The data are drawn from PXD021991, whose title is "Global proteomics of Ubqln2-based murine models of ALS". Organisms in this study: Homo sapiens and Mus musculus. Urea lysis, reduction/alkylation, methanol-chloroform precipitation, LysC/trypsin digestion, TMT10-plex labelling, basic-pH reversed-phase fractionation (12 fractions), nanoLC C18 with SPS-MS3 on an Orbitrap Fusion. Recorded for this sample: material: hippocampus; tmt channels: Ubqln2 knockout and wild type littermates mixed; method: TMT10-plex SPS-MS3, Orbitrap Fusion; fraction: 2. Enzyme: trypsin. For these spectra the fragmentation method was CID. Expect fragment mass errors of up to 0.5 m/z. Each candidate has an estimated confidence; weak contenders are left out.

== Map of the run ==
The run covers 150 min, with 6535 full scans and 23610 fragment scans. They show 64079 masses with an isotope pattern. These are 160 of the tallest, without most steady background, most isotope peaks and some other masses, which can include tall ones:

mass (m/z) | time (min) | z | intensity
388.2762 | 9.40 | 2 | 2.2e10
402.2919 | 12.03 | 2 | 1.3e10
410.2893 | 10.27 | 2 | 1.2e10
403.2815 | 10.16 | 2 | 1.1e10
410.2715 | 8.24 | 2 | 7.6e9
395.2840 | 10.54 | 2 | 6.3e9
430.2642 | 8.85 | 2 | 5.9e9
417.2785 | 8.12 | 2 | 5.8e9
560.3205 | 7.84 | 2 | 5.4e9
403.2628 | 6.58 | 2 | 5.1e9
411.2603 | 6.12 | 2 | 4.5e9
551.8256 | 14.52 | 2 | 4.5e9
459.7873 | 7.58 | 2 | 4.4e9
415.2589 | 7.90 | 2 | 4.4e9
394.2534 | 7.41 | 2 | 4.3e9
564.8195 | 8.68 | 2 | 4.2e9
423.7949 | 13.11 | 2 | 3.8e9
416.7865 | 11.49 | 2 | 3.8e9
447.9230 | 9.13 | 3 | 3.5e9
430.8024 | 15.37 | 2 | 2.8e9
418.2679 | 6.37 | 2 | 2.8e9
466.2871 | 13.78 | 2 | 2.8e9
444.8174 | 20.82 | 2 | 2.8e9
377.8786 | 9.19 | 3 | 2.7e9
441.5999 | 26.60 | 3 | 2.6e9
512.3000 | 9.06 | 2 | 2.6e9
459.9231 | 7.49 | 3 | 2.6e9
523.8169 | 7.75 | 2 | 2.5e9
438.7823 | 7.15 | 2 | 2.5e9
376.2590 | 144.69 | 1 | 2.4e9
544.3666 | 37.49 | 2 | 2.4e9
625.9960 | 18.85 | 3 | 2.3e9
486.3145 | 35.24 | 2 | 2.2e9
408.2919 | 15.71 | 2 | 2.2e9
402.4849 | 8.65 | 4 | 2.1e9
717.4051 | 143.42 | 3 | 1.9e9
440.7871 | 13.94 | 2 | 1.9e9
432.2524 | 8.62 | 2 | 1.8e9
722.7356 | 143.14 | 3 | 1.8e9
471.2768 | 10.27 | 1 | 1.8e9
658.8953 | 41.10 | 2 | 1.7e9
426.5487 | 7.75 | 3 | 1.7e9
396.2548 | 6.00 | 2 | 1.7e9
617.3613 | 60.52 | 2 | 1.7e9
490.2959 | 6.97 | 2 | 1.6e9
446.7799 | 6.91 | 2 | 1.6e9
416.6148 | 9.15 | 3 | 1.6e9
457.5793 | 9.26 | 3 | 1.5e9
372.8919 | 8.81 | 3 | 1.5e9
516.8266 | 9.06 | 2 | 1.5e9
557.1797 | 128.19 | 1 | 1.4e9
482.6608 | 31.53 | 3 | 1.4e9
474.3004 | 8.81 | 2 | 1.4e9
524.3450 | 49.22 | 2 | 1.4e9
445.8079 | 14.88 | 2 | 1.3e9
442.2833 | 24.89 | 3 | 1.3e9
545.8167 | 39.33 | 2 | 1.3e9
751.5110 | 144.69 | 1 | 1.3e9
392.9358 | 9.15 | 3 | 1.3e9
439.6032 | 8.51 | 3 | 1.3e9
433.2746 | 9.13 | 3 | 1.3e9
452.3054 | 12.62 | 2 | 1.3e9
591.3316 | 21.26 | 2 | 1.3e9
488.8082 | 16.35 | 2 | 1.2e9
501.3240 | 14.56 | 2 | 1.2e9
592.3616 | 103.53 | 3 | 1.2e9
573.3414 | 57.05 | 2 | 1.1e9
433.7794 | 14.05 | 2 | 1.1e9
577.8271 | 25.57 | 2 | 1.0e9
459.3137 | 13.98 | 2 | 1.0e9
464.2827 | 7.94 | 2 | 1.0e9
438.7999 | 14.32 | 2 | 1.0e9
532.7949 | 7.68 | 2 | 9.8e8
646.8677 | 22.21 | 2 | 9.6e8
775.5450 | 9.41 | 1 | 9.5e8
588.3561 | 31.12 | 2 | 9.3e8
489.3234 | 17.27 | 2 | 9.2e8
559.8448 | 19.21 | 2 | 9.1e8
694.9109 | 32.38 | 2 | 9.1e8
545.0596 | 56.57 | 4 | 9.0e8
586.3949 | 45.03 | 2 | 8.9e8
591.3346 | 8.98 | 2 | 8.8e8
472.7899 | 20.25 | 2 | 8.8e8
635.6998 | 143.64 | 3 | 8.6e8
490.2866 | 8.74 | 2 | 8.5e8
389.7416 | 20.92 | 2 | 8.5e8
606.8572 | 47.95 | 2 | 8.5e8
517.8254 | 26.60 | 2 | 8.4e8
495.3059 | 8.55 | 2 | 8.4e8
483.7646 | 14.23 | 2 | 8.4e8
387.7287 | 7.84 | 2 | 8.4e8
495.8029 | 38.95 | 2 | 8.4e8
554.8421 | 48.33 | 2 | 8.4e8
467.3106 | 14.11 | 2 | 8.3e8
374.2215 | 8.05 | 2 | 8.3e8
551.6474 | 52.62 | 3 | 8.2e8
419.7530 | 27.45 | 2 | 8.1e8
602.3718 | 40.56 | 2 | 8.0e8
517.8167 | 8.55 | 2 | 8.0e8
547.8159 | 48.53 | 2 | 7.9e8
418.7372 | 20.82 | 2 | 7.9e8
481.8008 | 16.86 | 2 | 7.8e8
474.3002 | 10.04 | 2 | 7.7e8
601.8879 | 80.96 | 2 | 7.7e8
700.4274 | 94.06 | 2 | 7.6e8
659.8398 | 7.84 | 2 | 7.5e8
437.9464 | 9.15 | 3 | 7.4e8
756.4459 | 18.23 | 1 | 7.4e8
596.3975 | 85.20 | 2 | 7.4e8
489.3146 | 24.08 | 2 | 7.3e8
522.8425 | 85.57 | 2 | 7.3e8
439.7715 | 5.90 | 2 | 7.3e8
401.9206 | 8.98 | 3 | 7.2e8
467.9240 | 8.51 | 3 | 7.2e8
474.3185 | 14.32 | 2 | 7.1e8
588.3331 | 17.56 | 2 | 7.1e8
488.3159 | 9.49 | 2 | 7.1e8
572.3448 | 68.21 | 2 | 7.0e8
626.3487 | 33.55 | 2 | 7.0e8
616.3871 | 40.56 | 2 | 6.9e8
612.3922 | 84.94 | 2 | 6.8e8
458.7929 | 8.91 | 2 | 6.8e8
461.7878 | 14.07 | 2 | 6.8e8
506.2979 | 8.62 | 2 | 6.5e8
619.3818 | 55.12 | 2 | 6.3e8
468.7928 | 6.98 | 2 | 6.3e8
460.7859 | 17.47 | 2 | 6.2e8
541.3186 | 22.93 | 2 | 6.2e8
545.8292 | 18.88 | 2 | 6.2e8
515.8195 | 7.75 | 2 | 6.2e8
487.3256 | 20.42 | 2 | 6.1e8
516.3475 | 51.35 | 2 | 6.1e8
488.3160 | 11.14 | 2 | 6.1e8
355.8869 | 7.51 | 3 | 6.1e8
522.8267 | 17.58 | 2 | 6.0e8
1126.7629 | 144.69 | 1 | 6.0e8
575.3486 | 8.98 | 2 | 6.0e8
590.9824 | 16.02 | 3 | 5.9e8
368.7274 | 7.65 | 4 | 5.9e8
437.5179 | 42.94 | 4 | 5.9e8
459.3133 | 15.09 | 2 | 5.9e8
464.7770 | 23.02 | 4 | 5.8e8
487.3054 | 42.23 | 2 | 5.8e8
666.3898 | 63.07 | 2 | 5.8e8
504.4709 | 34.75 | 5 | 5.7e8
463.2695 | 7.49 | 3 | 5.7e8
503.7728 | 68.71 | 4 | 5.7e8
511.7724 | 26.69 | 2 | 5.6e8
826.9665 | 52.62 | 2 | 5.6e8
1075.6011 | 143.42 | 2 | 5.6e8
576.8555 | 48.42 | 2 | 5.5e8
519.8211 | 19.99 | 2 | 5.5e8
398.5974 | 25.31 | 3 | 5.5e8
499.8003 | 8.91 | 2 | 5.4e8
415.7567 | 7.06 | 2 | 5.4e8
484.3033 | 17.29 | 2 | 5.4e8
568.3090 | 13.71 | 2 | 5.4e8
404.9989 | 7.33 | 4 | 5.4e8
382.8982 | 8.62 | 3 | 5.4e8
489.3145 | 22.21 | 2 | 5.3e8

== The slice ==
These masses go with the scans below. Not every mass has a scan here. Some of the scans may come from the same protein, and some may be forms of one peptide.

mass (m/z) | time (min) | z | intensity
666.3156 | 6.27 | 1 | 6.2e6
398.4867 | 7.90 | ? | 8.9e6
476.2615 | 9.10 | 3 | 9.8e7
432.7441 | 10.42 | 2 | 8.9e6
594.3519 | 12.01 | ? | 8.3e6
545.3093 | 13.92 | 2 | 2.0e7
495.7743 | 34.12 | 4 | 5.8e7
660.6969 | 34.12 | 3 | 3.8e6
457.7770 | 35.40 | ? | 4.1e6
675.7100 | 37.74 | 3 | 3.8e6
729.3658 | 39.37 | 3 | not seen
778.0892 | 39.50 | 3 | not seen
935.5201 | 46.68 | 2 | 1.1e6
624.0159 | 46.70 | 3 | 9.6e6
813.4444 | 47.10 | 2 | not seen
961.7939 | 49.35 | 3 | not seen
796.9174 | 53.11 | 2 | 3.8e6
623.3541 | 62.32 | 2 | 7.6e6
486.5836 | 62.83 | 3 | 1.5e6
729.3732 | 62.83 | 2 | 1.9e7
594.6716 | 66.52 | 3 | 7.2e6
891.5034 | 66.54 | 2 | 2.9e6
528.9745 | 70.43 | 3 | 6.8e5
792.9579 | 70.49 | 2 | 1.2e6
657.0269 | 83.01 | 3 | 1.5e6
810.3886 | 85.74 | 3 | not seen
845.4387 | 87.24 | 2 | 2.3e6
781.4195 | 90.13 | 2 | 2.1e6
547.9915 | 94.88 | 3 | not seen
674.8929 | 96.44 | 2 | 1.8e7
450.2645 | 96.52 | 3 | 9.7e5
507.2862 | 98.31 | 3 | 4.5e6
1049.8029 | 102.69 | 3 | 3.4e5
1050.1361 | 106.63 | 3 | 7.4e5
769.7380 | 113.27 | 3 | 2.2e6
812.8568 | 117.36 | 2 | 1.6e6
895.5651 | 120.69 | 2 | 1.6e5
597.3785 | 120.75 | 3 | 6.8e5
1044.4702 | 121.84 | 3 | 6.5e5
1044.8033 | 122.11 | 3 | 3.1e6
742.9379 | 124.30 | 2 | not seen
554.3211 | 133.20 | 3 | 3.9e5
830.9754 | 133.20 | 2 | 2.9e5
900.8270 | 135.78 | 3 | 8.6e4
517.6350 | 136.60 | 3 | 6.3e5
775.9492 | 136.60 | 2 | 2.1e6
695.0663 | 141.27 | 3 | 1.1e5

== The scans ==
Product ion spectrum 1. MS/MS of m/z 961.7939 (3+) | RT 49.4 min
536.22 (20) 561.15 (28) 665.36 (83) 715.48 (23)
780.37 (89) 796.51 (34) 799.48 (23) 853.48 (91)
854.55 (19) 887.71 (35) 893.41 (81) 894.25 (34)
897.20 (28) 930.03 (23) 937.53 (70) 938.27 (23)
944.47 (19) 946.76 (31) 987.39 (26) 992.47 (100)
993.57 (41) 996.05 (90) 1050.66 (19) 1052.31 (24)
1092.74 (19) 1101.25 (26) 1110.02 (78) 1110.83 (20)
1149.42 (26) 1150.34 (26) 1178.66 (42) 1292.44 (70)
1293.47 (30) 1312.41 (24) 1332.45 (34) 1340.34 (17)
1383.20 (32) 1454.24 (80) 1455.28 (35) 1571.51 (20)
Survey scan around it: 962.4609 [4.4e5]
Annotation:
536.22 y2
665.36 y3
780.37 y4
893.41 y5
992.47 y6
1178.66 y8
1292.44 y9
715.48 y10^2+
1571.51 y12
561.15 b3
1149.42 b8
1312.41 b9
796.51 b12^2+
853.48 b13^2+
897.20 b14^2+
946.76 b15^2+
996.05 b16^2+
1110.02 b18^2+
937.53 b15-18^2+
987.39 b16-17^2+ or b16-18^2+
1052.31 b17^2+ or y16-18^2+
894.25 y5 13C
993.57 y6 13C
1293.47 y9 13C
Best candidate: [TMT6plex]-ESN[Deamidated]SNQC[Carbamidomethyl]VYAAHNSVVIDEC[Carbamidomethyl]K[TMT6plex] (prob. 60%); [TMT6plex]-ESNSN[Deamidated]QC[Carbamidomethyl]VYAAHNSVVIDEC[Carbamidomethyl]K[TMT6plex] (prob. 25%); [TMT6plex]-ESNSNQ[Deamidated]C[Carbamidomethyl]VYAAHNSVVIDEC[Carbamidomethyl]K[TMT6plex] (prob. 10%)
Localization is not certain.

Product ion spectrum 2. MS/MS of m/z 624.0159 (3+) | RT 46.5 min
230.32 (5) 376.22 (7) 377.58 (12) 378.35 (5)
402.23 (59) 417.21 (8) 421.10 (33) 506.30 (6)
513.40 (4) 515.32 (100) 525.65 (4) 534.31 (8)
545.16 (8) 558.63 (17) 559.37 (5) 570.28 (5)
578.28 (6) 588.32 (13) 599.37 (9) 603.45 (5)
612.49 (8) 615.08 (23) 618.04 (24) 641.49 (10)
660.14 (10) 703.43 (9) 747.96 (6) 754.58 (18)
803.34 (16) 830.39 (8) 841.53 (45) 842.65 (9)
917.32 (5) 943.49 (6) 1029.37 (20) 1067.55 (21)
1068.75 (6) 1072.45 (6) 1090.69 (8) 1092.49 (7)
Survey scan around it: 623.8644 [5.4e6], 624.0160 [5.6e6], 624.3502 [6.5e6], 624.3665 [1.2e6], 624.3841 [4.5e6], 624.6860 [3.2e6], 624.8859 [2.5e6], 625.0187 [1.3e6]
Annotation:
376.22 y1
578.28 y3
803.34 y5
402.23 y5^2+
1029.37 y7
515.32 y7^2+
558.63 y8^2+
615.08 y9^2+
570.28 b4
641.49 b5
754.58 b6
841.53 b7
421.10 b7^2+
1067.55 b9
534.31 b9^2+
747.96 b13^2+
506.30 y7-18^2+
618.04 precursor-18^3+
842.65 b7 13C
Best candidate: [TMT6plex]-APTAALSPEPQDSK[TMT6plex] (prob. 99%)

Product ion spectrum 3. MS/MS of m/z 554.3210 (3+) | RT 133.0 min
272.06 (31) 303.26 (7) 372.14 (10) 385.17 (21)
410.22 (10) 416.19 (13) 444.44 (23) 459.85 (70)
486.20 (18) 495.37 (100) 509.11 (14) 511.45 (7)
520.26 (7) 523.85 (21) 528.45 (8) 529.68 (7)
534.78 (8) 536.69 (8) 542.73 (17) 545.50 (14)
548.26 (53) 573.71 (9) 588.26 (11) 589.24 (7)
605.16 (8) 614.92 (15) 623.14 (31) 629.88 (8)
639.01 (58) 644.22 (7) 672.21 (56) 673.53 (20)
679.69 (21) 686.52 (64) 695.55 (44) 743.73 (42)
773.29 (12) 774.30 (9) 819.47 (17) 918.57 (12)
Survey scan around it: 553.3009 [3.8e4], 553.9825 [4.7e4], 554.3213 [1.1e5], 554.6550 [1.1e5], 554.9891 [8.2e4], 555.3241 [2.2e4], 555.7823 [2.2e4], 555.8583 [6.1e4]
Annotation:
272.06 y2
385.17 y3
486.20 y4
672.21 y6
372.14 y7^2+
542.73 y10^2+
819.47 b5
918.57 b6
459.85 b6^2+
495.37 b7^2+
523.85 b8^2+
588.26 b9^2+
639.01 b10^2+
695.55 b11^2+
743.73 b12^2+
629.88 b10-18^2+
686.52 b11-18^2+
548.26 precursor-18^3+
Best candidate: [TMT6plex]-LFSELVAGETLPR (prob. 99%)

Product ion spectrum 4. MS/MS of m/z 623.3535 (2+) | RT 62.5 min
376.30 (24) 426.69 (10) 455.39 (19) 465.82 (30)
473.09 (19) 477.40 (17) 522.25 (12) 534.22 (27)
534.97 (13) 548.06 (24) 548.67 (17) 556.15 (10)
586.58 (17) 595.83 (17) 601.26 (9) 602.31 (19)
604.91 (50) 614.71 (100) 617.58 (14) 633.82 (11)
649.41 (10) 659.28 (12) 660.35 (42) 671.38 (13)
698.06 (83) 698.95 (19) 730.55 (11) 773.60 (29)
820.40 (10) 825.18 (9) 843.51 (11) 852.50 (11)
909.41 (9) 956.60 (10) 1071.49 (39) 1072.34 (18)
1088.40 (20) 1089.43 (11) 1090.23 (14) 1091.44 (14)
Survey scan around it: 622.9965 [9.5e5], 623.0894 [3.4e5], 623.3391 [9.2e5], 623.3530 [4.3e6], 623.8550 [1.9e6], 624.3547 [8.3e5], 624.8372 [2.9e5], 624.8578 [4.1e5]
Annotation:
660.35 y6
773.60 y7
473.09 b2
730.55 b5
843.51 b6
956.60 b7
1071.49 b8
614.71 precursor-18^2+
1072.34 b8 13C
Best candidate: [TMT6plex]-NELGSILDR (prob. 99%)

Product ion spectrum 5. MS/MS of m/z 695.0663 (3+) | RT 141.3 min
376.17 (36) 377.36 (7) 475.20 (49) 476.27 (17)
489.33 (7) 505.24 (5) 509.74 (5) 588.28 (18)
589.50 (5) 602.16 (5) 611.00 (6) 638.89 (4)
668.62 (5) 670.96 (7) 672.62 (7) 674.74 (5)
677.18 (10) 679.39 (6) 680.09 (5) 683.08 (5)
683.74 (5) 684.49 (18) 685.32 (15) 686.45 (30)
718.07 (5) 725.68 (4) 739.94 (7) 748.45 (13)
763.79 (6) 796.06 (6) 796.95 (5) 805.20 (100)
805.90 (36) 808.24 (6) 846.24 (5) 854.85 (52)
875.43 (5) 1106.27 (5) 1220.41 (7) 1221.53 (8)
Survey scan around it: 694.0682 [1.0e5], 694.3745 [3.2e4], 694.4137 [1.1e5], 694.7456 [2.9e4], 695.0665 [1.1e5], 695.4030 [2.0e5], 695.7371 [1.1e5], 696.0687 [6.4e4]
Annotation:
376.17 y1
475.20 y2
588.28 y3
509.74 b7^2+
1220.41 b9
611.00 b9^2+
684.49 b10^2+
748.45 b11^2+
805.20 b12^2+
854.85 b13^2+
377.36 y1 13C
476.27 y2 13C
Best candidate: [TMT6plex]-VIANLDYSDFQIVK[TMT6plex] (prob. 90%)

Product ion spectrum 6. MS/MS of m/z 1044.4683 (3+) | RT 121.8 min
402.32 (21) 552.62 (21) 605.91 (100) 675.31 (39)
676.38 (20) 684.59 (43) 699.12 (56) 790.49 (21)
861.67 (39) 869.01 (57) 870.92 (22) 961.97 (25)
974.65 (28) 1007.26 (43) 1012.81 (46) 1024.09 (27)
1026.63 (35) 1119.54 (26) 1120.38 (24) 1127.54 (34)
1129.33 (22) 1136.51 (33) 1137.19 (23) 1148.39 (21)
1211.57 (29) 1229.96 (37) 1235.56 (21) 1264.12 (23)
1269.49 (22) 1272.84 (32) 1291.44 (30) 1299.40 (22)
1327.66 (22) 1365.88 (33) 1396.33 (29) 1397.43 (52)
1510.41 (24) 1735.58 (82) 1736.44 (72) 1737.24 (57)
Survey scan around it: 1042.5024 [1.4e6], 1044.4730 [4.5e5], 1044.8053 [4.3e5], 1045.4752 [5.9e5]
Annotation:
402.32 y3
675.31 y6
861.67 y7
1510.41 y12
1735.58 y14
605.91 b10^2+
699.12 b11^2+
1007.26 b16^2+
1272.84 b20^2+
1365.88 b22^2+
1119.54 y9 or y18^2+
1299.40 b21-18^2+ or b21-17^2+
676.38 y6 13C
1736.44 y14 13C
Best candidate: [TMT6plex]-ANHGPGMAMNWPQFEDEEWSADLNR (prob. 90%)

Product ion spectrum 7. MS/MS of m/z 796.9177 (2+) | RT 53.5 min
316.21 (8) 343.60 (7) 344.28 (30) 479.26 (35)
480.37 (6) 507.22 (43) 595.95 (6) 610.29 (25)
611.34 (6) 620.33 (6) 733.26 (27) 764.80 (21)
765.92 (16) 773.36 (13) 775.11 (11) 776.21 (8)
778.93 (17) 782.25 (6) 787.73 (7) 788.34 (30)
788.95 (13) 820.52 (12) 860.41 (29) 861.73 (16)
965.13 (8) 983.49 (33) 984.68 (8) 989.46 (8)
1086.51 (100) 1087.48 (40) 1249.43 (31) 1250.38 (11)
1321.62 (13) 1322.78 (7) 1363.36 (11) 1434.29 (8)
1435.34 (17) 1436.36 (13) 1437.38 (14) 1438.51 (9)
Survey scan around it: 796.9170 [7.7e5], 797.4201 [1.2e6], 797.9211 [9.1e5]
Annotation:
610.29 y5
773.36 y6
860.41 y7
989.46 y8
1086.51 y9
1249.43 y10
344.28 b1
507.22 b2
733.26 b4
820.52 b5
983.49 b6
1321.62 b9
316.21 a1
479.26 a2
787.73 precursor-18^2+
611.34 y5 13C
984.68 b6 13C
1087.48 y9 13C
1250.38 y10 13C
1322.78 b9 13C
Best candidate: [TMT6plex]-NYPESYPQLPR (prob. 99%)

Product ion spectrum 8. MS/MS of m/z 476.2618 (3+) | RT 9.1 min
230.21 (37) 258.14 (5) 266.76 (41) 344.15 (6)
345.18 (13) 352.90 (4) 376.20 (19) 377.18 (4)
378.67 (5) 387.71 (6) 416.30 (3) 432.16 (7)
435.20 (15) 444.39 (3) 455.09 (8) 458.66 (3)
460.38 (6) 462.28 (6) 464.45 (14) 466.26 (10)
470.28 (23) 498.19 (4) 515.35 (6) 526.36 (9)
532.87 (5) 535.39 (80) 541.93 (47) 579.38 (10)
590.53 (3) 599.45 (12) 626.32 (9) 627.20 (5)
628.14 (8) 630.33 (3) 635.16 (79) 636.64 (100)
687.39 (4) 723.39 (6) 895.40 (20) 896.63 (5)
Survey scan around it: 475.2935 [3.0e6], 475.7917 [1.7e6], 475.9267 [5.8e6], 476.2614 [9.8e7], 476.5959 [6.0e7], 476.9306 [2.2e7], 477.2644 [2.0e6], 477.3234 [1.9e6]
Annotation:
376.20 y1
266.76 y2^2+
352.90 y4^2+
498.19 y7^2+
541.93 y8^2+
345.18 b1
432.16 b2
579.38 b3
723.39 b5
895.40 b7
526.36 b8^2+
515.35 y2-17
630.33 y3-17
687.39 y4-17
532.87 y8-18^2+
470.28 precursor-18^3+
377.18 y1 13C
Best candidate: [TMT6plex]-DSFGSGDRK[TMT6plex] (prob. 99%)

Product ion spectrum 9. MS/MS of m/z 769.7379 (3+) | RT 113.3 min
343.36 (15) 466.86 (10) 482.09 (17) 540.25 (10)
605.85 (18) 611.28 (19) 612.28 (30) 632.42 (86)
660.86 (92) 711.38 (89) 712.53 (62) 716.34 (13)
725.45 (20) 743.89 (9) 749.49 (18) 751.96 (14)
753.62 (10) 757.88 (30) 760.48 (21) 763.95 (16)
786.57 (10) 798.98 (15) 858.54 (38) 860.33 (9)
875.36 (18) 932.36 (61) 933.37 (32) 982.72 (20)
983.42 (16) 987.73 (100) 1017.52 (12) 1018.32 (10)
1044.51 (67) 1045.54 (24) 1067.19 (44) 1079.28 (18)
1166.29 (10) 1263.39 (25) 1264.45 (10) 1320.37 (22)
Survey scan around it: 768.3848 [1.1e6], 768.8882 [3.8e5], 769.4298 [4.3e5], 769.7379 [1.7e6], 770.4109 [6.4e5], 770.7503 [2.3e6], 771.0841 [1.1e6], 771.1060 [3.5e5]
Annotation:
482.09 y4
611.28 y5
875.36 y7
932.36 y8
466.86 y8^2+
1079.28 y9
540.25 y9^2+
1166.29 y10
1263.39 y11
632.42 y11^2+
1320.37 y12
660.86 y12^2+
725.45 y13^2+
798.98 y14^2+
982.72 y18^2+
343.36 b1
612.28 b4
711.38 b5
858.54 b6
987.73 b7
1044.51 b8
1017.52 b17^2+
1067.19 b18^2+
605.85 b10-18^2+
763.95 precursor-18^3+
933.37 y8 13C
1045.54 b8 13C
1264.45 y11 13C
Best candidate: [TMT6plex]-LPTAVFEGPSFGYTEHAVR (prob. 99%)

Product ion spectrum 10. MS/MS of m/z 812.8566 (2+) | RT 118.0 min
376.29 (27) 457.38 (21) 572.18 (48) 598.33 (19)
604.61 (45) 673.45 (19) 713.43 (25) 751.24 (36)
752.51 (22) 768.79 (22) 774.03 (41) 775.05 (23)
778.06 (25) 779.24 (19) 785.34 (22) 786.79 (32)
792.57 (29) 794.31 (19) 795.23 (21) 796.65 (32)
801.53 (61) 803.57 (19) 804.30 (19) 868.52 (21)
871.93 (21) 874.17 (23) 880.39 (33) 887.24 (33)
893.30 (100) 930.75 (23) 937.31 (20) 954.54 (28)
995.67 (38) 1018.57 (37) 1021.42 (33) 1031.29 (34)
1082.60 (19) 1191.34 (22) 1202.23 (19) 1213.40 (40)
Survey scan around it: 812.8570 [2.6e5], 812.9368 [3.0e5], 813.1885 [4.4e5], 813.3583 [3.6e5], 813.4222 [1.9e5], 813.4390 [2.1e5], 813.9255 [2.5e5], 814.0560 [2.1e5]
Annotation:
874.17 y7
1021.42 y8
457.38 b2
751.24 b4
880.39 b5
995.67 b6
1082.60 b7
1213.40 b8
Best candidate: [TMT6plex]-NIFFEN[Deamidated]SMDDY (prob. 99%)

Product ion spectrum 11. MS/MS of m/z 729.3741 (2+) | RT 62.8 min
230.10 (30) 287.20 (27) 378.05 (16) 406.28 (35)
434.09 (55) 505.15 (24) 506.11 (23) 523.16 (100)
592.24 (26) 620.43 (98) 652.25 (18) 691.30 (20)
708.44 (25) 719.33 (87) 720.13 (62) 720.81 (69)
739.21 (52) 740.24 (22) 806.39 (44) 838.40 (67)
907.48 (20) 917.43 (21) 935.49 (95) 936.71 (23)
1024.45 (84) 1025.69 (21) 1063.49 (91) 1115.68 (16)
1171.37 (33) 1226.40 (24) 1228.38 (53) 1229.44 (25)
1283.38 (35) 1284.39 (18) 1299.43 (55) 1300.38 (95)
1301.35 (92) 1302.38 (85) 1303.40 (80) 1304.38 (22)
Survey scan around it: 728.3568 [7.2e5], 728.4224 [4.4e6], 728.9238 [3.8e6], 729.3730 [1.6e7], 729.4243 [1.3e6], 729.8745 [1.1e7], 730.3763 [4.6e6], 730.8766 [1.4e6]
Annotation:
523.16 y4
652.25 y5
739.21 y6
838.40 y7
1024.45 y8
1171.37 y9
287.20 b1
434.09 b2
620.43 b3
719.33 b4
806.39 b5
935.49 b6
1063.49 b7
1226.40 b8
1283.38 b9
378.05 y3-17
505.15 y4-18
917.43 b6-18
406.28 a2
592.24 a3
691.30 a4
907.48 a6
740.24 y6 13C
1284.39 b9 13C
Best candidate: [TMT6plex]-GFWVSEQYGR (prob. 99%)

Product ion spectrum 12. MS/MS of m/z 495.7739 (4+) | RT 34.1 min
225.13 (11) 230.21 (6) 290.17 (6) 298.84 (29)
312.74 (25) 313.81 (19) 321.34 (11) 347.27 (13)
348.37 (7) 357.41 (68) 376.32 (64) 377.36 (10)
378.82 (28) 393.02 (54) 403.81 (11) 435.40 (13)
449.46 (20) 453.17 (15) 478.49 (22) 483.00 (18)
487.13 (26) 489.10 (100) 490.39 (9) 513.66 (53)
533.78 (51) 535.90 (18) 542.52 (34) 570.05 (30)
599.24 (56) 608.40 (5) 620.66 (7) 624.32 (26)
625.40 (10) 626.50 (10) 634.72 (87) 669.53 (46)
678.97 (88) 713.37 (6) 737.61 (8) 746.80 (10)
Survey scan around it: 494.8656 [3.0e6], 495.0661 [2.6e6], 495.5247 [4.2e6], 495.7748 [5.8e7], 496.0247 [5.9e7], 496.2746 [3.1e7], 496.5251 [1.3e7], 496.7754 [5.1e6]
Annotation:
376.32 y1
489.10 y2
713.37 y4
357.41 y4^2+
478.49 y6^2+
542.52 y7^2+
599.24 y8^2+
678.97 y9^2+
453.17 y9^3+
487.13 b2
624.32 b3
312.74 b3^2+
393.02 b4^2+
449.46 b5^2+
513.66 b6^2+
570.05 b7^2+
634.72 b8^2+
608.40 y3-18
377.36 y1 13C
625.40 b3 13C
Best candidate: [TMT6plex]-QEHC[Carbamidomethyl]IQLESHLK[TMT6plex] (prob. 99%)

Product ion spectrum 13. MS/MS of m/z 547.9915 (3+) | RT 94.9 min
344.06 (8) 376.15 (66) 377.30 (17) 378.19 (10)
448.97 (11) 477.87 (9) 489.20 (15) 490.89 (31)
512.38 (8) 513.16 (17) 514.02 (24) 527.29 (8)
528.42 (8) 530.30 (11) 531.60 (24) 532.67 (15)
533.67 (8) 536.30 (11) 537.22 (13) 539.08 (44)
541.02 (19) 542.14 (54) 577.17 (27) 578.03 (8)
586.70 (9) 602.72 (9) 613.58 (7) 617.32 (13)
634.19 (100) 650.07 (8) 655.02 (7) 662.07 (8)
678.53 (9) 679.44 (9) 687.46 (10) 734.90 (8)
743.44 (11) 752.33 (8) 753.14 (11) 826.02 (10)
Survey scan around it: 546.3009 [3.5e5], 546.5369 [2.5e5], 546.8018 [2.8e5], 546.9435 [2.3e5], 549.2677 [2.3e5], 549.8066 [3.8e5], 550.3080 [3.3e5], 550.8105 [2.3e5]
Annotation:
376.15 y1
489.20 y2
617.32 y3
448.97 b5^2+
513.16 b6^2+
577.17 b7^2+
634.19 b8^2+
542.14 precursor-18^3+
377.30 y1 13C
Best candidate: [TMT6plex]-YYVQLEQLK[TMT6plex] (prob. 95%)

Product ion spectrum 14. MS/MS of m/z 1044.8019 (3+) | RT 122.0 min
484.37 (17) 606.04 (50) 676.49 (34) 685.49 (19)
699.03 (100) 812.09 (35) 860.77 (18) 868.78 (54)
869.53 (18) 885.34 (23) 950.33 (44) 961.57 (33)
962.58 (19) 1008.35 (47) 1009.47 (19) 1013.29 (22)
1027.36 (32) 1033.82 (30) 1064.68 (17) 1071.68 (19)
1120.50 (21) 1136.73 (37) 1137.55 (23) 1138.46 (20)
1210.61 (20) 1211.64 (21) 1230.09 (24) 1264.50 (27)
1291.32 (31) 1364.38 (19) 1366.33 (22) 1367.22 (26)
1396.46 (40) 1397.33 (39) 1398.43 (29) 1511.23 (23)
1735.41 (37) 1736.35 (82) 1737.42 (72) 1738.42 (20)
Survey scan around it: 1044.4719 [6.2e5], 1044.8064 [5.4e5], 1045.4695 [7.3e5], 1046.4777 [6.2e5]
Annotation:
868.78 y14^2+
961.57 y15^2+
1291.32 y22^2+
1211.64 b10
812.09 b13^2+
885.34 b14^2+
950.33 b15^2+
1136.73 b18^2+
1366.33 b22^2+
1264.50 b20-17^2+ or b20-18^2+
Best candidate: [TMT6plex]-ANHGPGMAMN[Deamidated]WPQFEDEEWSADLNR (prob. 30%); [TMT6plex]-ANHGPGMAMNWPQFEDEEWSADLN[Deamidated]R (prob. 20%); [TMT6plex]-ANHGPGMAMNWPQ[Deamidated]FEDEEWSADLNR (prob. 15%); [TMT6plex]-AN[Deamidated]HGPGMAMNWPQFEDEEWSADLNR (prob. 15%)
Localization is not certain.

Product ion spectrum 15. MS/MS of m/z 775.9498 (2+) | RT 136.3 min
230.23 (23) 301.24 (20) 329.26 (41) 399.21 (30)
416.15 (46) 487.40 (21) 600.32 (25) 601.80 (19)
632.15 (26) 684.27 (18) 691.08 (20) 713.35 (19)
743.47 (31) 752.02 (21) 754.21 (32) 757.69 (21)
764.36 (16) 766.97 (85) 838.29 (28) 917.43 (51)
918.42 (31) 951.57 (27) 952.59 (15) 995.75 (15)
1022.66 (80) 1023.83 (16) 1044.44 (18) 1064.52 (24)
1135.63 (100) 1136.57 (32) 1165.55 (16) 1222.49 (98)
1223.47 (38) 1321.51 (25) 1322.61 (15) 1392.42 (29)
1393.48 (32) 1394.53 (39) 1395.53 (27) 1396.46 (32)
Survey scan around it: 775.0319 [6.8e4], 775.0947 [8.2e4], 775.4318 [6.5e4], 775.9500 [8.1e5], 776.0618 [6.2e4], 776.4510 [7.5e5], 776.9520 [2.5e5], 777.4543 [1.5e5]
Annotation:
416.15 y4
600.32 y6
713.35 y7
917.43 y9
1064.52 y10
1165.55 y11
1222.49 y12
329.26 b1
487.40 b3
691.08 b5
838.29 b6
951.57 b7
1022.66 b8
1135.63 b9
399.21 y4-17
301.24 a1
766.97 precursor-18^2+
918.42 y9 13C
952.59 b7 13C
1023.83 b8 13C
1136.57 b9 13C
1223.47 y12 13C
Best candidate: [TMT6plex]-VGTFGFLALPGSR (prob. 99%)

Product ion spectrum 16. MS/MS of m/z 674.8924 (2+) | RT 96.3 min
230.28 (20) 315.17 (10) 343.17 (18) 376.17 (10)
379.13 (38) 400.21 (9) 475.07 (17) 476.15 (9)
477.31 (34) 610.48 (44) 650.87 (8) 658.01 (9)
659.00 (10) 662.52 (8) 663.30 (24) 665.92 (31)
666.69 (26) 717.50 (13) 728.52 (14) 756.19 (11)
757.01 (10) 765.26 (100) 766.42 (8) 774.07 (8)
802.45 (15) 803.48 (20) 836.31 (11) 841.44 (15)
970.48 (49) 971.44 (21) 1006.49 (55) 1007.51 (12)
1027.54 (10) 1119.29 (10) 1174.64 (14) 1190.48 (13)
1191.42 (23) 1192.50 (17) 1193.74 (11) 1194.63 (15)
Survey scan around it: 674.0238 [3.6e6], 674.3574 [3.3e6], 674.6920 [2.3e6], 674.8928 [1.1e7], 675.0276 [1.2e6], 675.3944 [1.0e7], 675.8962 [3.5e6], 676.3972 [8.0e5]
Annotation:
379.13 y3
836.31 y7
1006.49 y9
343.17 b1
400.21 b2
728.52 b5
841.44 b6
970.48 b7
1027.54 b8
1174.64 b9
315.17 a1
665.92 precursor-18^2+
971.44 b7 13C
1007.51 y9 13C
Best candidate: [TMT6plex]-IGLSQLEGFR (prob. 99%)

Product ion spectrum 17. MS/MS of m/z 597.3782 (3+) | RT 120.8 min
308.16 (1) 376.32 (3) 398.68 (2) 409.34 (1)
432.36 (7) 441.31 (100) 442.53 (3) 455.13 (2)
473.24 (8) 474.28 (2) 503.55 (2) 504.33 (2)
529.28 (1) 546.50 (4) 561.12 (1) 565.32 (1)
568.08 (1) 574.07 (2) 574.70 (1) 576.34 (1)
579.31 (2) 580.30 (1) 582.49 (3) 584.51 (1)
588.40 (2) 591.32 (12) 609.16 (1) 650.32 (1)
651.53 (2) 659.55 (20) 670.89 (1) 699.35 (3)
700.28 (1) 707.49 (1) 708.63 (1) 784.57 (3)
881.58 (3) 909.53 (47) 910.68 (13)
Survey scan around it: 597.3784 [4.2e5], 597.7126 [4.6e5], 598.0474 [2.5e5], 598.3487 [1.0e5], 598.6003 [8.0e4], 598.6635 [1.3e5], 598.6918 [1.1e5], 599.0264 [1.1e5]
Annotation:
376.32 y1
473.24 y2
784.57 y5
881.58 y6
441.31 y6^2+
546.50 y8^2+
699.35 b4
909.53 b6
659.55 b10^2+
432.36 y6-18^2+
591.32 precursor-18^3+
474.28 y2 13C
700.28 b4 13C
910.68 b6 13C
Best candidate: [TMT6plex]-VQLEPLPPLTPK[TMT6plex] (prob. 99%)

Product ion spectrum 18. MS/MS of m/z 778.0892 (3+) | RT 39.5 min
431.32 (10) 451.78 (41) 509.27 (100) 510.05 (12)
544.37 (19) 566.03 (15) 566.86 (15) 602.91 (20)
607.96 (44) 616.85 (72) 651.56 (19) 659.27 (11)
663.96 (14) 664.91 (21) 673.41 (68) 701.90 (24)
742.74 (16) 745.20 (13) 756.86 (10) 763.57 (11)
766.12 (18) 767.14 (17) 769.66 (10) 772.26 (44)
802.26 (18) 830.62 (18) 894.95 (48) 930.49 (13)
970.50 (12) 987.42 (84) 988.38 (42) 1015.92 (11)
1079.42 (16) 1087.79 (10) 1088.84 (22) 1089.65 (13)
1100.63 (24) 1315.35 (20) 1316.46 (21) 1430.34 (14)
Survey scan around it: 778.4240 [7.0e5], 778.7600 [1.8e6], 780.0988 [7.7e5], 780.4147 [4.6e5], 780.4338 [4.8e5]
Annotation:
431.32 y3
544.37 y4
802.26 y6
930.49 y7
987.42 y8
1100.63 y9
451.78 b4^2+
509.27 b5^2+
616.85 b7^2+
701.90 b9^2+
766.12 b10^2+
830.62 b11^2+
894.95 b12^2+
1015.92 b14^2+
1079.42 b15^2+
970.50 y8-17
769.66 b3-18
756.86 b10-18^2+
673.41 y5 or b8^2+
772.26 precursor-18^3+
988.38 y8 13C
Best candidate: [TMT6plex]-K[TMT6plex]LSDDNTIGQEEIQQR (prob. 99%)

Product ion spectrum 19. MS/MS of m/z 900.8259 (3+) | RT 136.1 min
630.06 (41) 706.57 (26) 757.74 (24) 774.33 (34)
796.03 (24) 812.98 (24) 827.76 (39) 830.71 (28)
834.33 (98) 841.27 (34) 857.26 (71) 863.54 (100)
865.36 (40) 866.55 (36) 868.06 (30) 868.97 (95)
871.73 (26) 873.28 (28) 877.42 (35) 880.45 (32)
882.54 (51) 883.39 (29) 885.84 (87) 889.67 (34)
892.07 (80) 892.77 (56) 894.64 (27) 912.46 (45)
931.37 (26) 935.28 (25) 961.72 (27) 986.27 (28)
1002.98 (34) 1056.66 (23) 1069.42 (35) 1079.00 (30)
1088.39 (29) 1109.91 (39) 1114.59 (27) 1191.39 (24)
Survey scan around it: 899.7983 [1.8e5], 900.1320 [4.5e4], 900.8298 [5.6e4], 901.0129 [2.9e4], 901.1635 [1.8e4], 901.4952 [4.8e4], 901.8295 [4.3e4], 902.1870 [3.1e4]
Annotation: none
Best candidate: unknown

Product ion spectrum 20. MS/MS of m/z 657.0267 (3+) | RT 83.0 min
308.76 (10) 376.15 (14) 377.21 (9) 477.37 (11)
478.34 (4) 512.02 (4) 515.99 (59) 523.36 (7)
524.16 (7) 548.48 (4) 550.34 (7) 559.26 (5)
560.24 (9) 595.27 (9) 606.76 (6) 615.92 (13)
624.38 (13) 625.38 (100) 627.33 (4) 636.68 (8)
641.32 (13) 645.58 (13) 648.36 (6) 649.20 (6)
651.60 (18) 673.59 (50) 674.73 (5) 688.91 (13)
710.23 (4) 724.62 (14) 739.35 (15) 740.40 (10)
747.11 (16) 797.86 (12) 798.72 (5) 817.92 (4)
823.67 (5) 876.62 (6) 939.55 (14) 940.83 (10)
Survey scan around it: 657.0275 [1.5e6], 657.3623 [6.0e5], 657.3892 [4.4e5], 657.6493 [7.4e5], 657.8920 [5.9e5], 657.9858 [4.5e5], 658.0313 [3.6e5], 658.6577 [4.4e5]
Annotation:
376.15 y1
477.37 y2
624.38 y3
739.35 y4
939.55 y6
308.76 b3^2+
515.99 b7^2+
559.26 b8^2+
615.92 b9^2+
673.59 b10^2+
747.11 b11^2+
797.86 b12^2+
550.34 b8-18^2+
606.76 b9-18^2+
478.34 y2 13C
Best candidate: [TMT6plex]-RDDISVDSLDFTK[TMT6plex] (prob. 99%)

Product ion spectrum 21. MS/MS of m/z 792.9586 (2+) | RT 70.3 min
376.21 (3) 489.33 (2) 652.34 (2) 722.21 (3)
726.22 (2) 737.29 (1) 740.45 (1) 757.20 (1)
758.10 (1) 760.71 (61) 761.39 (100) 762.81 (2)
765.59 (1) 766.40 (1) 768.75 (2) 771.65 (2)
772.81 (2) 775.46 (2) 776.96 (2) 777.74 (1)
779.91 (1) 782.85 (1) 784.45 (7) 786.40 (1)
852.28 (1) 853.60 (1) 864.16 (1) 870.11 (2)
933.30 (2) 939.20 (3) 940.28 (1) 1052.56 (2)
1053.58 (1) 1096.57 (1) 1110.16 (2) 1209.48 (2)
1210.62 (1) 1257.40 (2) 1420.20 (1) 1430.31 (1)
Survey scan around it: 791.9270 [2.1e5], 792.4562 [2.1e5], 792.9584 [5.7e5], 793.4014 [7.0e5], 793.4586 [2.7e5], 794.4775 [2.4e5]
Annotation:
376.21 y1
489.33 y2
652.34 y3
1052.56 y7
933.30 b7
1053.58 y7 13C
Best candidate: [TMT6plex]-GM[Oxidation]VLSAEYIK[TMT6plex] (prob. 90%)

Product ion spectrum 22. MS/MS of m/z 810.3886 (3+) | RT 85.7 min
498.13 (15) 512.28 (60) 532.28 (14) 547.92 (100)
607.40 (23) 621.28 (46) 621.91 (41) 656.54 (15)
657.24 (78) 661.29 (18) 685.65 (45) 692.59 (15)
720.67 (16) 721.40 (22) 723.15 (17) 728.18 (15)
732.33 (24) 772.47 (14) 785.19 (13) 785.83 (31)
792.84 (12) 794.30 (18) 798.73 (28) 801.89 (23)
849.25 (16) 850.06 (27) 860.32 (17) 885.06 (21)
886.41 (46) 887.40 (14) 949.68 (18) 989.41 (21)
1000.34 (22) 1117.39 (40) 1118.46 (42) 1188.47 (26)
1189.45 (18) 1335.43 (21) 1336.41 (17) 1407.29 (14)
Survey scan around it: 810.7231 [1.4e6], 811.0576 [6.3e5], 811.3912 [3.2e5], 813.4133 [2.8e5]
Annotation:
532.28 y5
661.29 y6
732.33 y7
860.32 y8
989.41 y9
1117.39 y11
1188.47 y12
772.47 y15^2+
886.41 b5
512.28 b6^2+
547.92 b7^2+
621.28 b8^2+
657.24 b9^2+
685.65 b10^2+
720.67 b11^2+
785.83 b12^2+
849.25 b13^2+
885.06 b14^2+
949.68 b15^2+
1000.34 b16^2+
887.40 b5 13C
1189.45 y12 13C
Best candidate: [TMT6plex]-VSC[Carbamidomethyl]FYHAFAGAEQAETAANR (prob. 99%)

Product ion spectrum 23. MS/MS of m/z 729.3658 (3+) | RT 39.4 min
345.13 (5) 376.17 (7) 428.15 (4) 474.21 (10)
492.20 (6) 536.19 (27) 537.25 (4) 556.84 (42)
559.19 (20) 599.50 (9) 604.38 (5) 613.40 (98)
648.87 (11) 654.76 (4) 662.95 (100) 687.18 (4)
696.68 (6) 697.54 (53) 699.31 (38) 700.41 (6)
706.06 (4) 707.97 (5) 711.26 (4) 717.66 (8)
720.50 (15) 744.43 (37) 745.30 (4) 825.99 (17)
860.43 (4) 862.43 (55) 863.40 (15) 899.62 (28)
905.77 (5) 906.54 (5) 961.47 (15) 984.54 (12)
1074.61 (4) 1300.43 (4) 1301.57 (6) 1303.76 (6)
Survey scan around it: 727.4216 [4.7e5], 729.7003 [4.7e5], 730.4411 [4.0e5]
Annotation:
376.17 y1
536.19 y2
699.31 y3
862.43 y4
961.47 y5
1074.61 y6
428.15 b5^2+
492.20 b6^2+
556.84 b7^2+
613.40 b8^2+
662.95 b9^2+
744.43 b10^2+
825.99 b11^2+
905.77 b12^2+
604.38 b8-18^2+
537.25 y2 13C
700.41 y3 13C
863.40 y4 13C
Best candidate: [TMT6plex]-AEHC[Carbamidomethyl]QQELVYYC[Carbamidomethyl]K[TMT6plex] (prob. 99%)

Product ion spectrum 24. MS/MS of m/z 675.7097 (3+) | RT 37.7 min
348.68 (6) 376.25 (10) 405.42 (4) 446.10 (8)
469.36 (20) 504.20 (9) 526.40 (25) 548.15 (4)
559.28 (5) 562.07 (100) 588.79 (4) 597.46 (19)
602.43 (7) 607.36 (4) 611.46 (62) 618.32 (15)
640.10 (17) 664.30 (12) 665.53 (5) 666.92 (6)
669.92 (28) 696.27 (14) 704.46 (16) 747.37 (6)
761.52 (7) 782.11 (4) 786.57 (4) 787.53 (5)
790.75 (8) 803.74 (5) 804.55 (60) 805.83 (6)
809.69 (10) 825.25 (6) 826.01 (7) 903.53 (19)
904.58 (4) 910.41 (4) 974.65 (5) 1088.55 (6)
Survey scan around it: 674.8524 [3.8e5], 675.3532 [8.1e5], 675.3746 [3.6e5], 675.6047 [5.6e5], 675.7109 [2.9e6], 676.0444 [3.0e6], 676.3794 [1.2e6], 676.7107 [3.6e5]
Annotation:
376.25 y1
504.20 y2
618.32 y3
747.37 y4
804.55 y5
903.53 y6
974.65 y7
1088.55 y8
790.75 y12^2+
446.10 b2
559.28 b3
696.27 b4
348.68 b4^2+
405.42 b5^2+
469.36 b6^2+
526.40 b7^2+
562.07 b8^2+
611.46 b9^2+
640.10 b10^2+
704.46 b11^2+
761.52 b12^2+
602.43 b9-18^2+
669.92 precursor-18^3+
904.58 y6 13C
Best candidate: [TMT6plex]-SELHIQNAVGENQK[TMT6plex] (prob. 99%)

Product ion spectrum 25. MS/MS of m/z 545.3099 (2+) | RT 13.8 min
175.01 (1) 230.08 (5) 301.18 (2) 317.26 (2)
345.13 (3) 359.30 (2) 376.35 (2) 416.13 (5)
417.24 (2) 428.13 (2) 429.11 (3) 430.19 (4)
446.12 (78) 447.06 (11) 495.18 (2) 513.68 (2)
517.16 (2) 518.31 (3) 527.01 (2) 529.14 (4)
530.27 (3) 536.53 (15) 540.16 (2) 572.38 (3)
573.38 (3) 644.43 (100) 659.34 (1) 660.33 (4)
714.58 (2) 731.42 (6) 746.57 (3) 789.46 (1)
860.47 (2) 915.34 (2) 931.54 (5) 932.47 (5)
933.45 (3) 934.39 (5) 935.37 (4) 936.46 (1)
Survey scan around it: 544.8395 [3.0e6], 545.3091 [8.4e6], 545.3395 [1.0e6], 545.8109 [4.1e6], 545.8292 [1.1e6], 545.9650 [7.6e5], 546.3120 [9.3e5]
Annotation:
175.01 y1
446.12 y4
317.26 b1
416.13 b2
529.14 b3
644.43 b4
731.42 b5
428.13 y4-18
429.11 y4-17
536.53 precursor-18^2+
417.24 b2 13C
447.06 y4 13C
Best candidate: [TMT6plex]-SVLDSPSR (prob. 75%); [TMT6plex]-EAVDSALR (prob. 20%)
Another sequence also explains some of the peaks.

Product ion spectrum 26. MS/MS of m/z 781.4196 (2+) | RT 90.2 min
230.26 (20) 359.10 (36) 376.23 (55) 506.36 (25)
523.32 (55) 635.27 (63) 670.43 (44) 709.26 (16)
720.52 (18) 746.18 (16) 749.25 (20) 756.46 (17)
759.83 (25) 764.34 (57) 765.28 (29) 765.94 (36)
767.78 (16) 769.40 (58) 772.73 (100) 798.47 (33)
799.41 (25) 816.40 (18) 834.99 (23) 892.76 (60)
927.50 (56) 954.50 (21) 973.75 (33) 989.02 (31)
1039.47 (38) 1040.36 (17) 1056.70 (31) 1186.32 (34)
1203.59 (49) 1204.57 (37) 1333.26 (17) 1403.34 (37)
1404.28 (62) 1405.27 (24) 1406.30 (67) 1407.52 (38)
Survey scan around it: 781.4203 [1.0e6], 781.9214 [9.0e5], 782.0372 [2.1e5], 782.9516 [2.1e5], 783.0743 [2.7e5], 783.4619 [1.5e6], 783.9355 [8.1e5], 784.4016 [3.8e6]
Annotation:
376.23 y1
523.32 y2
670.43 y3
798.47 y4
927.50 y5
1056.70 y6
1203.59 y7
359.10 b1
635.27 b3
764.34 b4
1039.47 b6
506.36 b2 or y2-17
772.73 precursor-18^2+
765.28 b4 13C
1040.36 b6 13C
1204.57 y7 13C
Best candidate: [TMT6plex]-EFEEQFFK[TMT6plex] (prob. 99%)

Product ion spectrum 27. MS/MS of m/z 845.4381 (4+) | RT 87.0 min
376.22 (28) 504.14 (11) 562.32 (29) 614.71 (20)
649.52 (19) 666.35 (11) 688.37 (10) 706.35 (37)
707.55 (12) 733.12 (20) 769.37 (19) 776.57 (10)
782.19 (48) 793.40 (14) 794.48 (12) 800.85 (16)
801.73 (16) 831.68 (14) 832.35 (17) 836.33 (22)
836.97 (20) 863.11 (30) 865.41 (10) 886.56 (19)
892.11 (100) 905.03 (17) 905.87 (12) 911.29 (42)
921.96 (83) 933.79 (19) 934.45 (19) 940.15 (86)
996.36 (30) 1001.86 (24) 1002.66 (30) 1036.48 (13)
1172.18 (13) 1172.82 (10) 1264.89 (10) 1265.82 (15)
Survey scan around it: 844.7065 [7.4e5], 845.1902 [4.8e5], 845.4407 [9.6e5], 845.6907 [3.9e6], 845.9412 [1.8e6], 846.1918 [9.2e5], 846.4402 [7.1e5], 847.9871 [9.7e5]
Annotation:
376.22 y1
562.32 y2
706.35 y4
793.40 y5
1036.48 y8
769.37 y13^2+
1002.66 y17^2+
666.35 b4
504.14 b7^2+
865.41 b13^2+
921.96 b14^2+
614.71 b14^3+
1172.18 b19^2+
782.19 b19^3+
892.11 b23^3+
940.15 b25^3+
1001.86 b26^3+
688.37 y4-18
832.35 y6-18
800.85 b12^2+ or b20^3+
Best candidate: [TMT6plex]-VEAHPEN[Deamidated]NRPIIQIPSSTEGEGSGSWK[TMT6plex] (prob. 60%); [TMT6plex]-VEAHPENN[Deamidated]RPIIQIPSSTEGEGSGSWK[TMT6plex] (prob. 30%); [TMT6plex]-VEAHPENNRPIIQ[Deamidated]IPSSTEGEGSGSWK[TMT6plex] (prob. 5%)
Localization is not certain.

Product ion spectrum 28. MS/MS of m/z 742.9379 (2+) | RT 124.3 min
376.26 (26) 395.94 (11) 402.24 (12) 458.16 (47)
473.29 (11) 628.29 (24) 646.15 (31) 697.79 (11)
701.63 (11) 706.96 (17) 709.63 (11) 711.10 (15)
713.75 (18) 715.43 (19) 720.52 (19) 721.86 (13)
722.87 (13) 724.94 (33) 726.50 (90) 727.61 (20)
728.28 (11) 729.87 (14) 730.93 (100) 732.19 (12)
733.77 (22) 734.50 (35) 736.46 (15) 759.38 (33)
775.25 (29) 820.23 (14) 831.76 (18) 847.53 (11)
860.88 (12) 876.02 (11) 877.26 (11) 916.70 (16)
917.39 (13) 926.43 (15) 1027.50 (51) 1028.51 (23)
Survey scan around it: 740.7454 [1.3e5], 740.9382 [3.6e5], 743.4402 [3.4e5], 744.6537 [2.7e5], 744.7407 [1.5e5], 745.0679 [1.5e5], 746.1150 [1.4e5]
Annotation:
726.50 y6
1027.50 y9
458.16 b2
646.15 b4
759.38 b5
628.29 b4-18
733.77 precursor-18^2+
727.61 y6 13C
1028.51 y9 13C
Best candidate: [TMT6plex]-LDSTIPPLPFR (prob. 90%)

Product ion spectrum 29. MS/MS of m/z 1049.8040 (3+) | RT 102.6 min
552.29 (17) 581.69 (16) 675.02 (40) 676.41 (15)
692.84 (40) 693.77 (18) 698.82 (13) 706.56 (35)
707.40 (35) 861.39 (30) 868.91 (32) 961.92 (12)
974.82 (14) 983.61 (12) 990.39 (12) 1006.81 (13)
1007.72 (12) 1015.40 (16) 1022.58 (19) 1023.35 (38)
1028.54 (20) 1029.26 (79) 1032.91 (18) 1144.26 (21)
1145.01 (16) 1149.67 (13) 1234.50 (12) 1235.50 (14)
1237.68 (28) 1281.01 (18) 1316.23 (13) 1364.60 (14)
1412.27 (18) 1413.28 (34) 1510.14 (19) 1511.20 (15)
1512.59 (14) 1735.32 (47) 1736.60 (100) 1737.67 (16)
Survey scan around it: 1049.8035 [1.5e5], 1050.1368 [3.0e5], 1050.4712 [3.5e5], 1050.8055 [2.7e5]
Annotation:
675.02 y6
861.39 y7
990.39 y8
1234.50 y10
961.92 y15^2+
552.29 b3
706.56 b5
1015.40 b16^2+
1144.26 b18^2+
1281.01 b20^2+
1316.23 b21^2+
1364.60 b22-18^2+
Best candidate: [TMT6plex]-ANHGPGMAM[Oxidation]NWPQFEDEEWSADLNR (prob. 50%); [TMT6plex]-ANHGPGM[Oxidation]AMNWPQFEDEEWSADLNR (prob. 50%)
Localization is not certain.

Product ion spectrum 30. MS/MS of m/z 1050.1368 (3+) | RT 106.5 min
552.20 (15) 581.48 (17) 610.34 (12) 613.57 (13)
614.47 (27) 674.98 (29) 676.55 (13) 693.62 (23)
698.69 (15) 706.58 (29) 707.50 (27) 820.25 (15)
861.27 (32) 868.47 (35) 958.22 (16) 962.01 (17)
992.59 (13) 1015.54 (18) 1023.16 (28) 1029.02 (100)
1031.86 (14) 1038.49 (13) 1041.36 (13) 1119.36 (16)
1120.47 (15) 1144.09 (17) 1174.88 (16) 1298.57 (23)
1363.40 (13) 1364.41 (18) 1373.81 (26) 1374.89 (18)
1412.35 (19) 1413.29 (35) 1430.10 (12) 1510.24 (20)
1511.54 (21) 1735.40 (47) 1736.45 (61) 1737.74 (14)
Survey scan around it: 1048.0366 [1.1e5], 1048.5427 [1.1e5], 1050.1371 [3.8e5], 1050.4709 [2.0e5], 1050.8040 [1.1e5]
Annotation:
674.98 y6
861.27 y7
1119.36 y9
1363.40 y11
1510.24 y12
820.25 y13^2+
1735.40 y14
868.47 y14^2+
1298.57 y22^2+
552.20 b3
613.57 b10^2+
1412.35 b11
706.58 b11^2+
1144.09 b18^2+
1373.81 b22^2+
1430.10 b23^2+
1364.41 b22-18^2+
1736.45 y14 13C
Best candidate: [TMT6plex]-ANHGPGMAM[Oxidation]NWPQFEDEEWSADLNR at M+1 (prob. 50%); [TMT6plex]-ANHGPGM[Oxidation]AMNWPQFEDEEWSADLNR at M+1 (prob. 45%)
Localization is not certain.

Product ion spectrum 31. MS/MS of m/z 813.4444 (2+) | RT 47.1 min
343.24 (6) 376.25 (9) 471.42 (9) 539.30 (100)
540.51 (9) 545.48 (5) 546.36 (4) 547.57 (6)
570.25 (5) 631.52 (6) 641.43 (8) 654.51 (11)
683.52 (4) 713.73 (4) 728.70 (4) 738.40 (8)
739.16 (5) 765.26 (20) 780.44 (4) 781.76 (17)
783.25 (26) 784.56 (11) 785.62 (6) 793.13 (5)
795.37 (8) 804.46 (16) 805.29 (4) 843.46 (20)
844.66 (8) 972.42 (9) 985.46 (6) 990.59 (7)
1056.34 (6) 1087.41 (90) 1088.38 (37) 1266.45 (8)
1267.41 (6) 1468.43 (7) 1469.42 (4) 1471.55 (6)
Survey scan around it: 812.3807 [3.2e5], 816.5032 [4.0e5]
Annotation:
376.25 y1
539.30 y2
654.51 y3
783.25 y4
985.46 y6
1056.34 y7
343.24 b1
471.42 b2
570.25 b3
641.43 b4
843.46 b6
972.42 b7
1087.41 b8
804.46 precursor-18^2+
844.66 b6 13C
1088.38 b8 13C
Best candidate: [TMT6plex]-LQVASDEN[Deamidated]YK[TMT6plex] (prob. 99%)

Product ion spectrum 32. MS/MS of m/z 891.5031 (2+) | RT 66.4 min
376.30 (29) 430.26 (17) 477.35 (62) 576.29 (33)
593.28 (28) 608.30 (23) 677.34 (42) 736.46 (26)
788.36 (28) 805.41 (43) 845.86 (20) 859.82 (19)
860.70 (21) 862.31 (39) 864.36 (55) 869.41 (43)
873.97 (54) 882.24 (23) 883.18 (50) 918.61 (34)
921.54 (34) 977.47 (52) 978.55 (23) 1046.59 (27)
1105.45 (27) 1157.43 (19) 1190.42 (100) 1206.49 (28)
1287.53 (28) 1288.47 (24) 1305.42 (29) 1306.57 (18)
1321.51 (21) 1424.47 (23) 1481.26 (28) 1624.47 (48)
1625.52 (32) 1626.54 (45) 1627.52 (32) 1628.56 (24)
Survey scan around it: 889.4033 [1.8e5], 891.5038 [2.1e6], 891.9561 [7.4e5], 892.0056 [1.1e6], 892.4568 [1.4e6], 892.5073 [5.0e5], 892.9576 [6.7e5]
Annotation:
376.30 y1
477.35 y2
576.29 y3
677.34 y4
805.41 y5
918.61 y6
1046.59 y7
1321.51 y9
608.30 b3
736.46 b4
864.36 b5
977.47 b6
1105.45 b7
1206.49 b8
788.36 y5-17
1287.53 b9-18
882.24 precursor-18^2+
978.55 b6 13C
1288.47 b9-18 13C
Best candidate: [TMT6plex]-AC[Carbamidomethyl]FQQIQTVTK[TMT6plex] (prob. 99%)

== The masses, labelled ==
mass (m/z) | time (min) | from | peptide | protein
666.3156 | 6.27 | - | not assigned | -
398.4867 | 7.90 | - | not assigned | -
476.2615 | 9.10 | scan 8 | [TMT6plex]-DSFGSGDRK[TMT6plex] | Plppr4
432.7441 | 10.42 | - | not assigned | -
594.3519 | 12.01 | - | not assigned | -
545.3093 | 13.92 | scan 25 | [TMT6plex]-SVLDSPSR (uncertain) | Dtnb, if the peptide is right
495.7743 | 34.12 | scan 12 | [TMT6plex]-QEHC[Carbamidomethyl]IQLESHLK[TMT6plex] | Eea1
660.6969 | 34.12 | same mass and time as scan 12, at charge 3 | [TMT6plex]-QEHC[Carbamidomethyl]IQLESHLK[TMT6plex] | Eea1
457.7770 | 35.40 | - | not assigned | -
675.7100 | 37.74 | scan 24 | [TMT6plex]-SELHIQNAVGENQK[TMT6plex] | Cntnap4
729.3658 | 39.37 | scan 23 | [TMT6plex]-AEHC[Carbamidomethyl]QQELVYYC[Carbamidomethyl]K[TMT6plex] | Cntnap4
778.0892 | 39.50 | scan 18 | [TMT6plex]-K[TMT6plex]LSDDNTIGQEEIQQR | Sptan1
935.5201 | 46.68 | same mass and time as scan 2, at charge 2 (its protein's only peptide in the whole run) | [TMT6plex]-APTAALSPEPQDSK[TMT6plex] | Safb2 (or a close relative) (rests on one peptide)
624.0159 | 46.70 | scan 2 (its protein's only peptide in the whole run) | [TMT6plex]-APTAALSPEPQDSK[TMT6plex] | Safb2 (or a close relative) (rests on one peptide)
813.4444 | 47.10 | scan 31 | [TMT6plex]-LQVASDEN[Deamidated]YK[TMT6plex] | Sptan1
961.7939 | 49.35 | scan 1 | [TMT6plex]-ESN[Deamidated]SNQC[Carbamidomethyl]VYAAHNSVVIDEC[Carbamidomethyl]K[TMT6plex] (site uncertain) | Slc1a2
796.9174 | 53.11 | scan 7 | [TMT6plex]-NYPESYPQLPR | Scai
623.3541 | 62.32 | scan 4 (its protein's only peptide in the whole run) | [TMT6plex]-NELGSILDR | Ankrd29 (rests on one peptide)
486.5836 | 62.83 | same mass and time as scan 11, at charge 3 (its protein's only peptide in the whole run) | [TMT6plex]-GFWVSEQYGR | Nt5m (rests on one peptide)
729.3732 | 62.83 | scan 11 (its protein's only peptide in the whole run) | [TMT6plex]-GFWVSEQYGR | Nt5m (rests on one peptide)
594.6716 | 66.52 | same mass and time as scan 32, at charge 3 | [TMT6plex]-AC[Carbamidomethyl]FQQIQTVTK[TMT6plex] | Slc1a2
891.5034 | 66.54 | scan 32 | [TMT6plex]-AC[Carbamidomethyl]FQQIQTVTK[TMT6plex] | Slc1a2
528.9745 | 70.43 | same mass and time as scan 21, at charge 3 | [TMT6plex]-GM[Oxidation]VLSAEYIK[TMT6plex] | Dagla
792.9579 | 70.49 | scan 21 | [TMT6plex]-GM[Oxidation]VLSAEYIK[TMT6plex] | Dagla
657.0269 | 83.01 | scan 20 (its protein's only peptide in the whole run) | [TMT6plex]-RDDISVDSLDFTK[TMT6plex] | Ppp2r2c (rests on one peptide)
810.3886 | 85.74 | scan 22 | [TMT6plex]-VSC[Carbamidomethyl]FYHAFAGAEQAETAANR | Actn2 (or a close relative)
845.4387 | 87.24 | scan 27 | [TMT6plex]-VEAHPEN[Deamidated]NRPIIQIPSSTEGEGSGSWK[TMT6plex] (site uncertain) | Plppr4
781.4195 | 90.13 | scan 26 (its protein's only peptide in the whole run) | [TMT6plex]-EFEEQFFK[TMT6plex] | Fam13c (rests on one peptide)
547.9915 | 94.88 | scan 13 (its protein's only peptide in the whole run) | [TMT6plex]-YYVQLEQLK[TMT6plex] | Sh3bp5 (rests on one peptide)
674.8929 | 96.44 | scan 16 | [TMT6plex]-IGLSQLEGFR | Dagla
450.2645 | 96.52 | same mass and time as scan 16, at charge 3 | [TMT6plex]-IGLSQLEGFR | Dagla
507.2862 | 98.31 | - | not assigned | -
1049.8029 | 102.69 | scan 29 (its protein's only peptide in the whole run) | [TMT6plex]-ANHGPGMAM[Oxidation]NWPQFEDEEWSADLNR (site uncertain) | Pacsin2 (rests on one peptide)
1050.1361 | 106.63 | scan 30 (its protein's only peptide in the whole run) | [TMT6plex]-ANHGPGMAM[Oxidation]NWPQFEDEEWSADLNR at M+1 (site uncertain) | Pacsin2 (rests on one peptide)
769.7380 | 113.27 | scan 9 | [TMT6plex]-LPTAVFEGPSFGYTEHAVR | Dtnb
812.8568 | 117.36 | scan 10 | [TMT6plex]-NIFFEN[Deamidated]SMDDY | Scai
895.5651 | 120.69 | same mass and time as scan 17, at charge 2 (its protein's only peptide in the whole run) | [TMT6plex]-VQLEPLPPLTPK[TMT6plex] | Tut7 (rests on one peptide)
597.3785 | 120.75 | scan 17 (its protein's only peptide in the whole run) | [TMT6plex]-VQLEPLPPLTPK[TMT6plex] | Tut7 (rests on one peptide)
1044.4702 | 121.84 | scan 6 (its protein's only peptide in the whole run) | [TMT6plex]-ANHGPGMAMNWPQFEDEEWSADLNR | Pacsin2 (rests on one peptide)
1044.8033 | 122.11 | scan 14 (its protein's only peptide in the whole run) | [TMT6plex]-ANHGPGMAMN[Deamidated]WPQFEDEEWSADLNR (only a guess) | Pacsin2, if the peptide is right (rests on one peptide)
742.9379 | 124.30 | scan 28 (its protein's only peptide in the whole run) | [TMT6plex]-LDSTIPPLPFR | Faah (rests on one peptide)
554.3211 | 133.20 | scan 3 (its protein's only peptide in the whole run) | [TMT6plex]-LFSELVAGETLPR | Cep68 (rests on one peptide)
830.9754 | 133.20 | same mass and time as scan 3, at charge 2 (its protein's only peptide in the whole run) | [TMT6plex]-LFSELVAGETLPR | Cep68 (rests on one peptide)
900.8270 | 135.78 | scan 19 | not assigned | -
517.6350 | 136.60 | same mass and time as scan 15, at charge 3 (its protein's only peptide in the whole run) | [TMT6plex]-VGTFGFLALPGSR | Ache (rests on one peptide)
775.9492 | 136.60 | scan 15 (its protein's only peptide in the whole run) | [TMT6plex]-VGTFGFLALPGSR | Ache (rests on one peptide)
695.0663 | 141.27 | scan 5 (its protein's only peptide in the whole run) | [TMT6plex]-VIANLDYSDFQIVK[TMT6plex] | Acyp1 (rests on one peptide)

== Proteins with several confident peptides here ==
- Scans 1 and 32: 2 peptides of Excitatory amino acid transporter 2 (Slc1a2, P43006). These scans cover residues 183-193 and 529-549 of its 572 residues.
- Scans 7 and 10: 2 peptides of Protein SCAI (Scai, Q8C8N2). These scans cover residues 562-572 and 596-606 of its 606 residues.
- Scans 8 and 27: 2 peptides of Phospholipid phosphatase-related protein type 4 (Plppr4, Q7TME0). These scans cover residues 625-651 and 681-689 of its 766 residues.
- Scans 16 and 21: 2 peptides of Diacylglycerol lipase-alpha (Dagla, Q6WQJ1). These scans cover residues 431-440 and 529-538 of its 1044 residues.
- Scans 18 and 31: 2 peptides of Spectrin alpha chain, non-erythrocytic 1 (Sptan1, P16546). These scans cover residues 64-73 and 1829-1844 of its 2472 residues.
- Scans 23 and 24: 2 peptides of Contactin-associated protein-like 4 (Cntnap4, Q99P47). These scans cover residues 675-687 and 1293-1306 of its 1310 residues.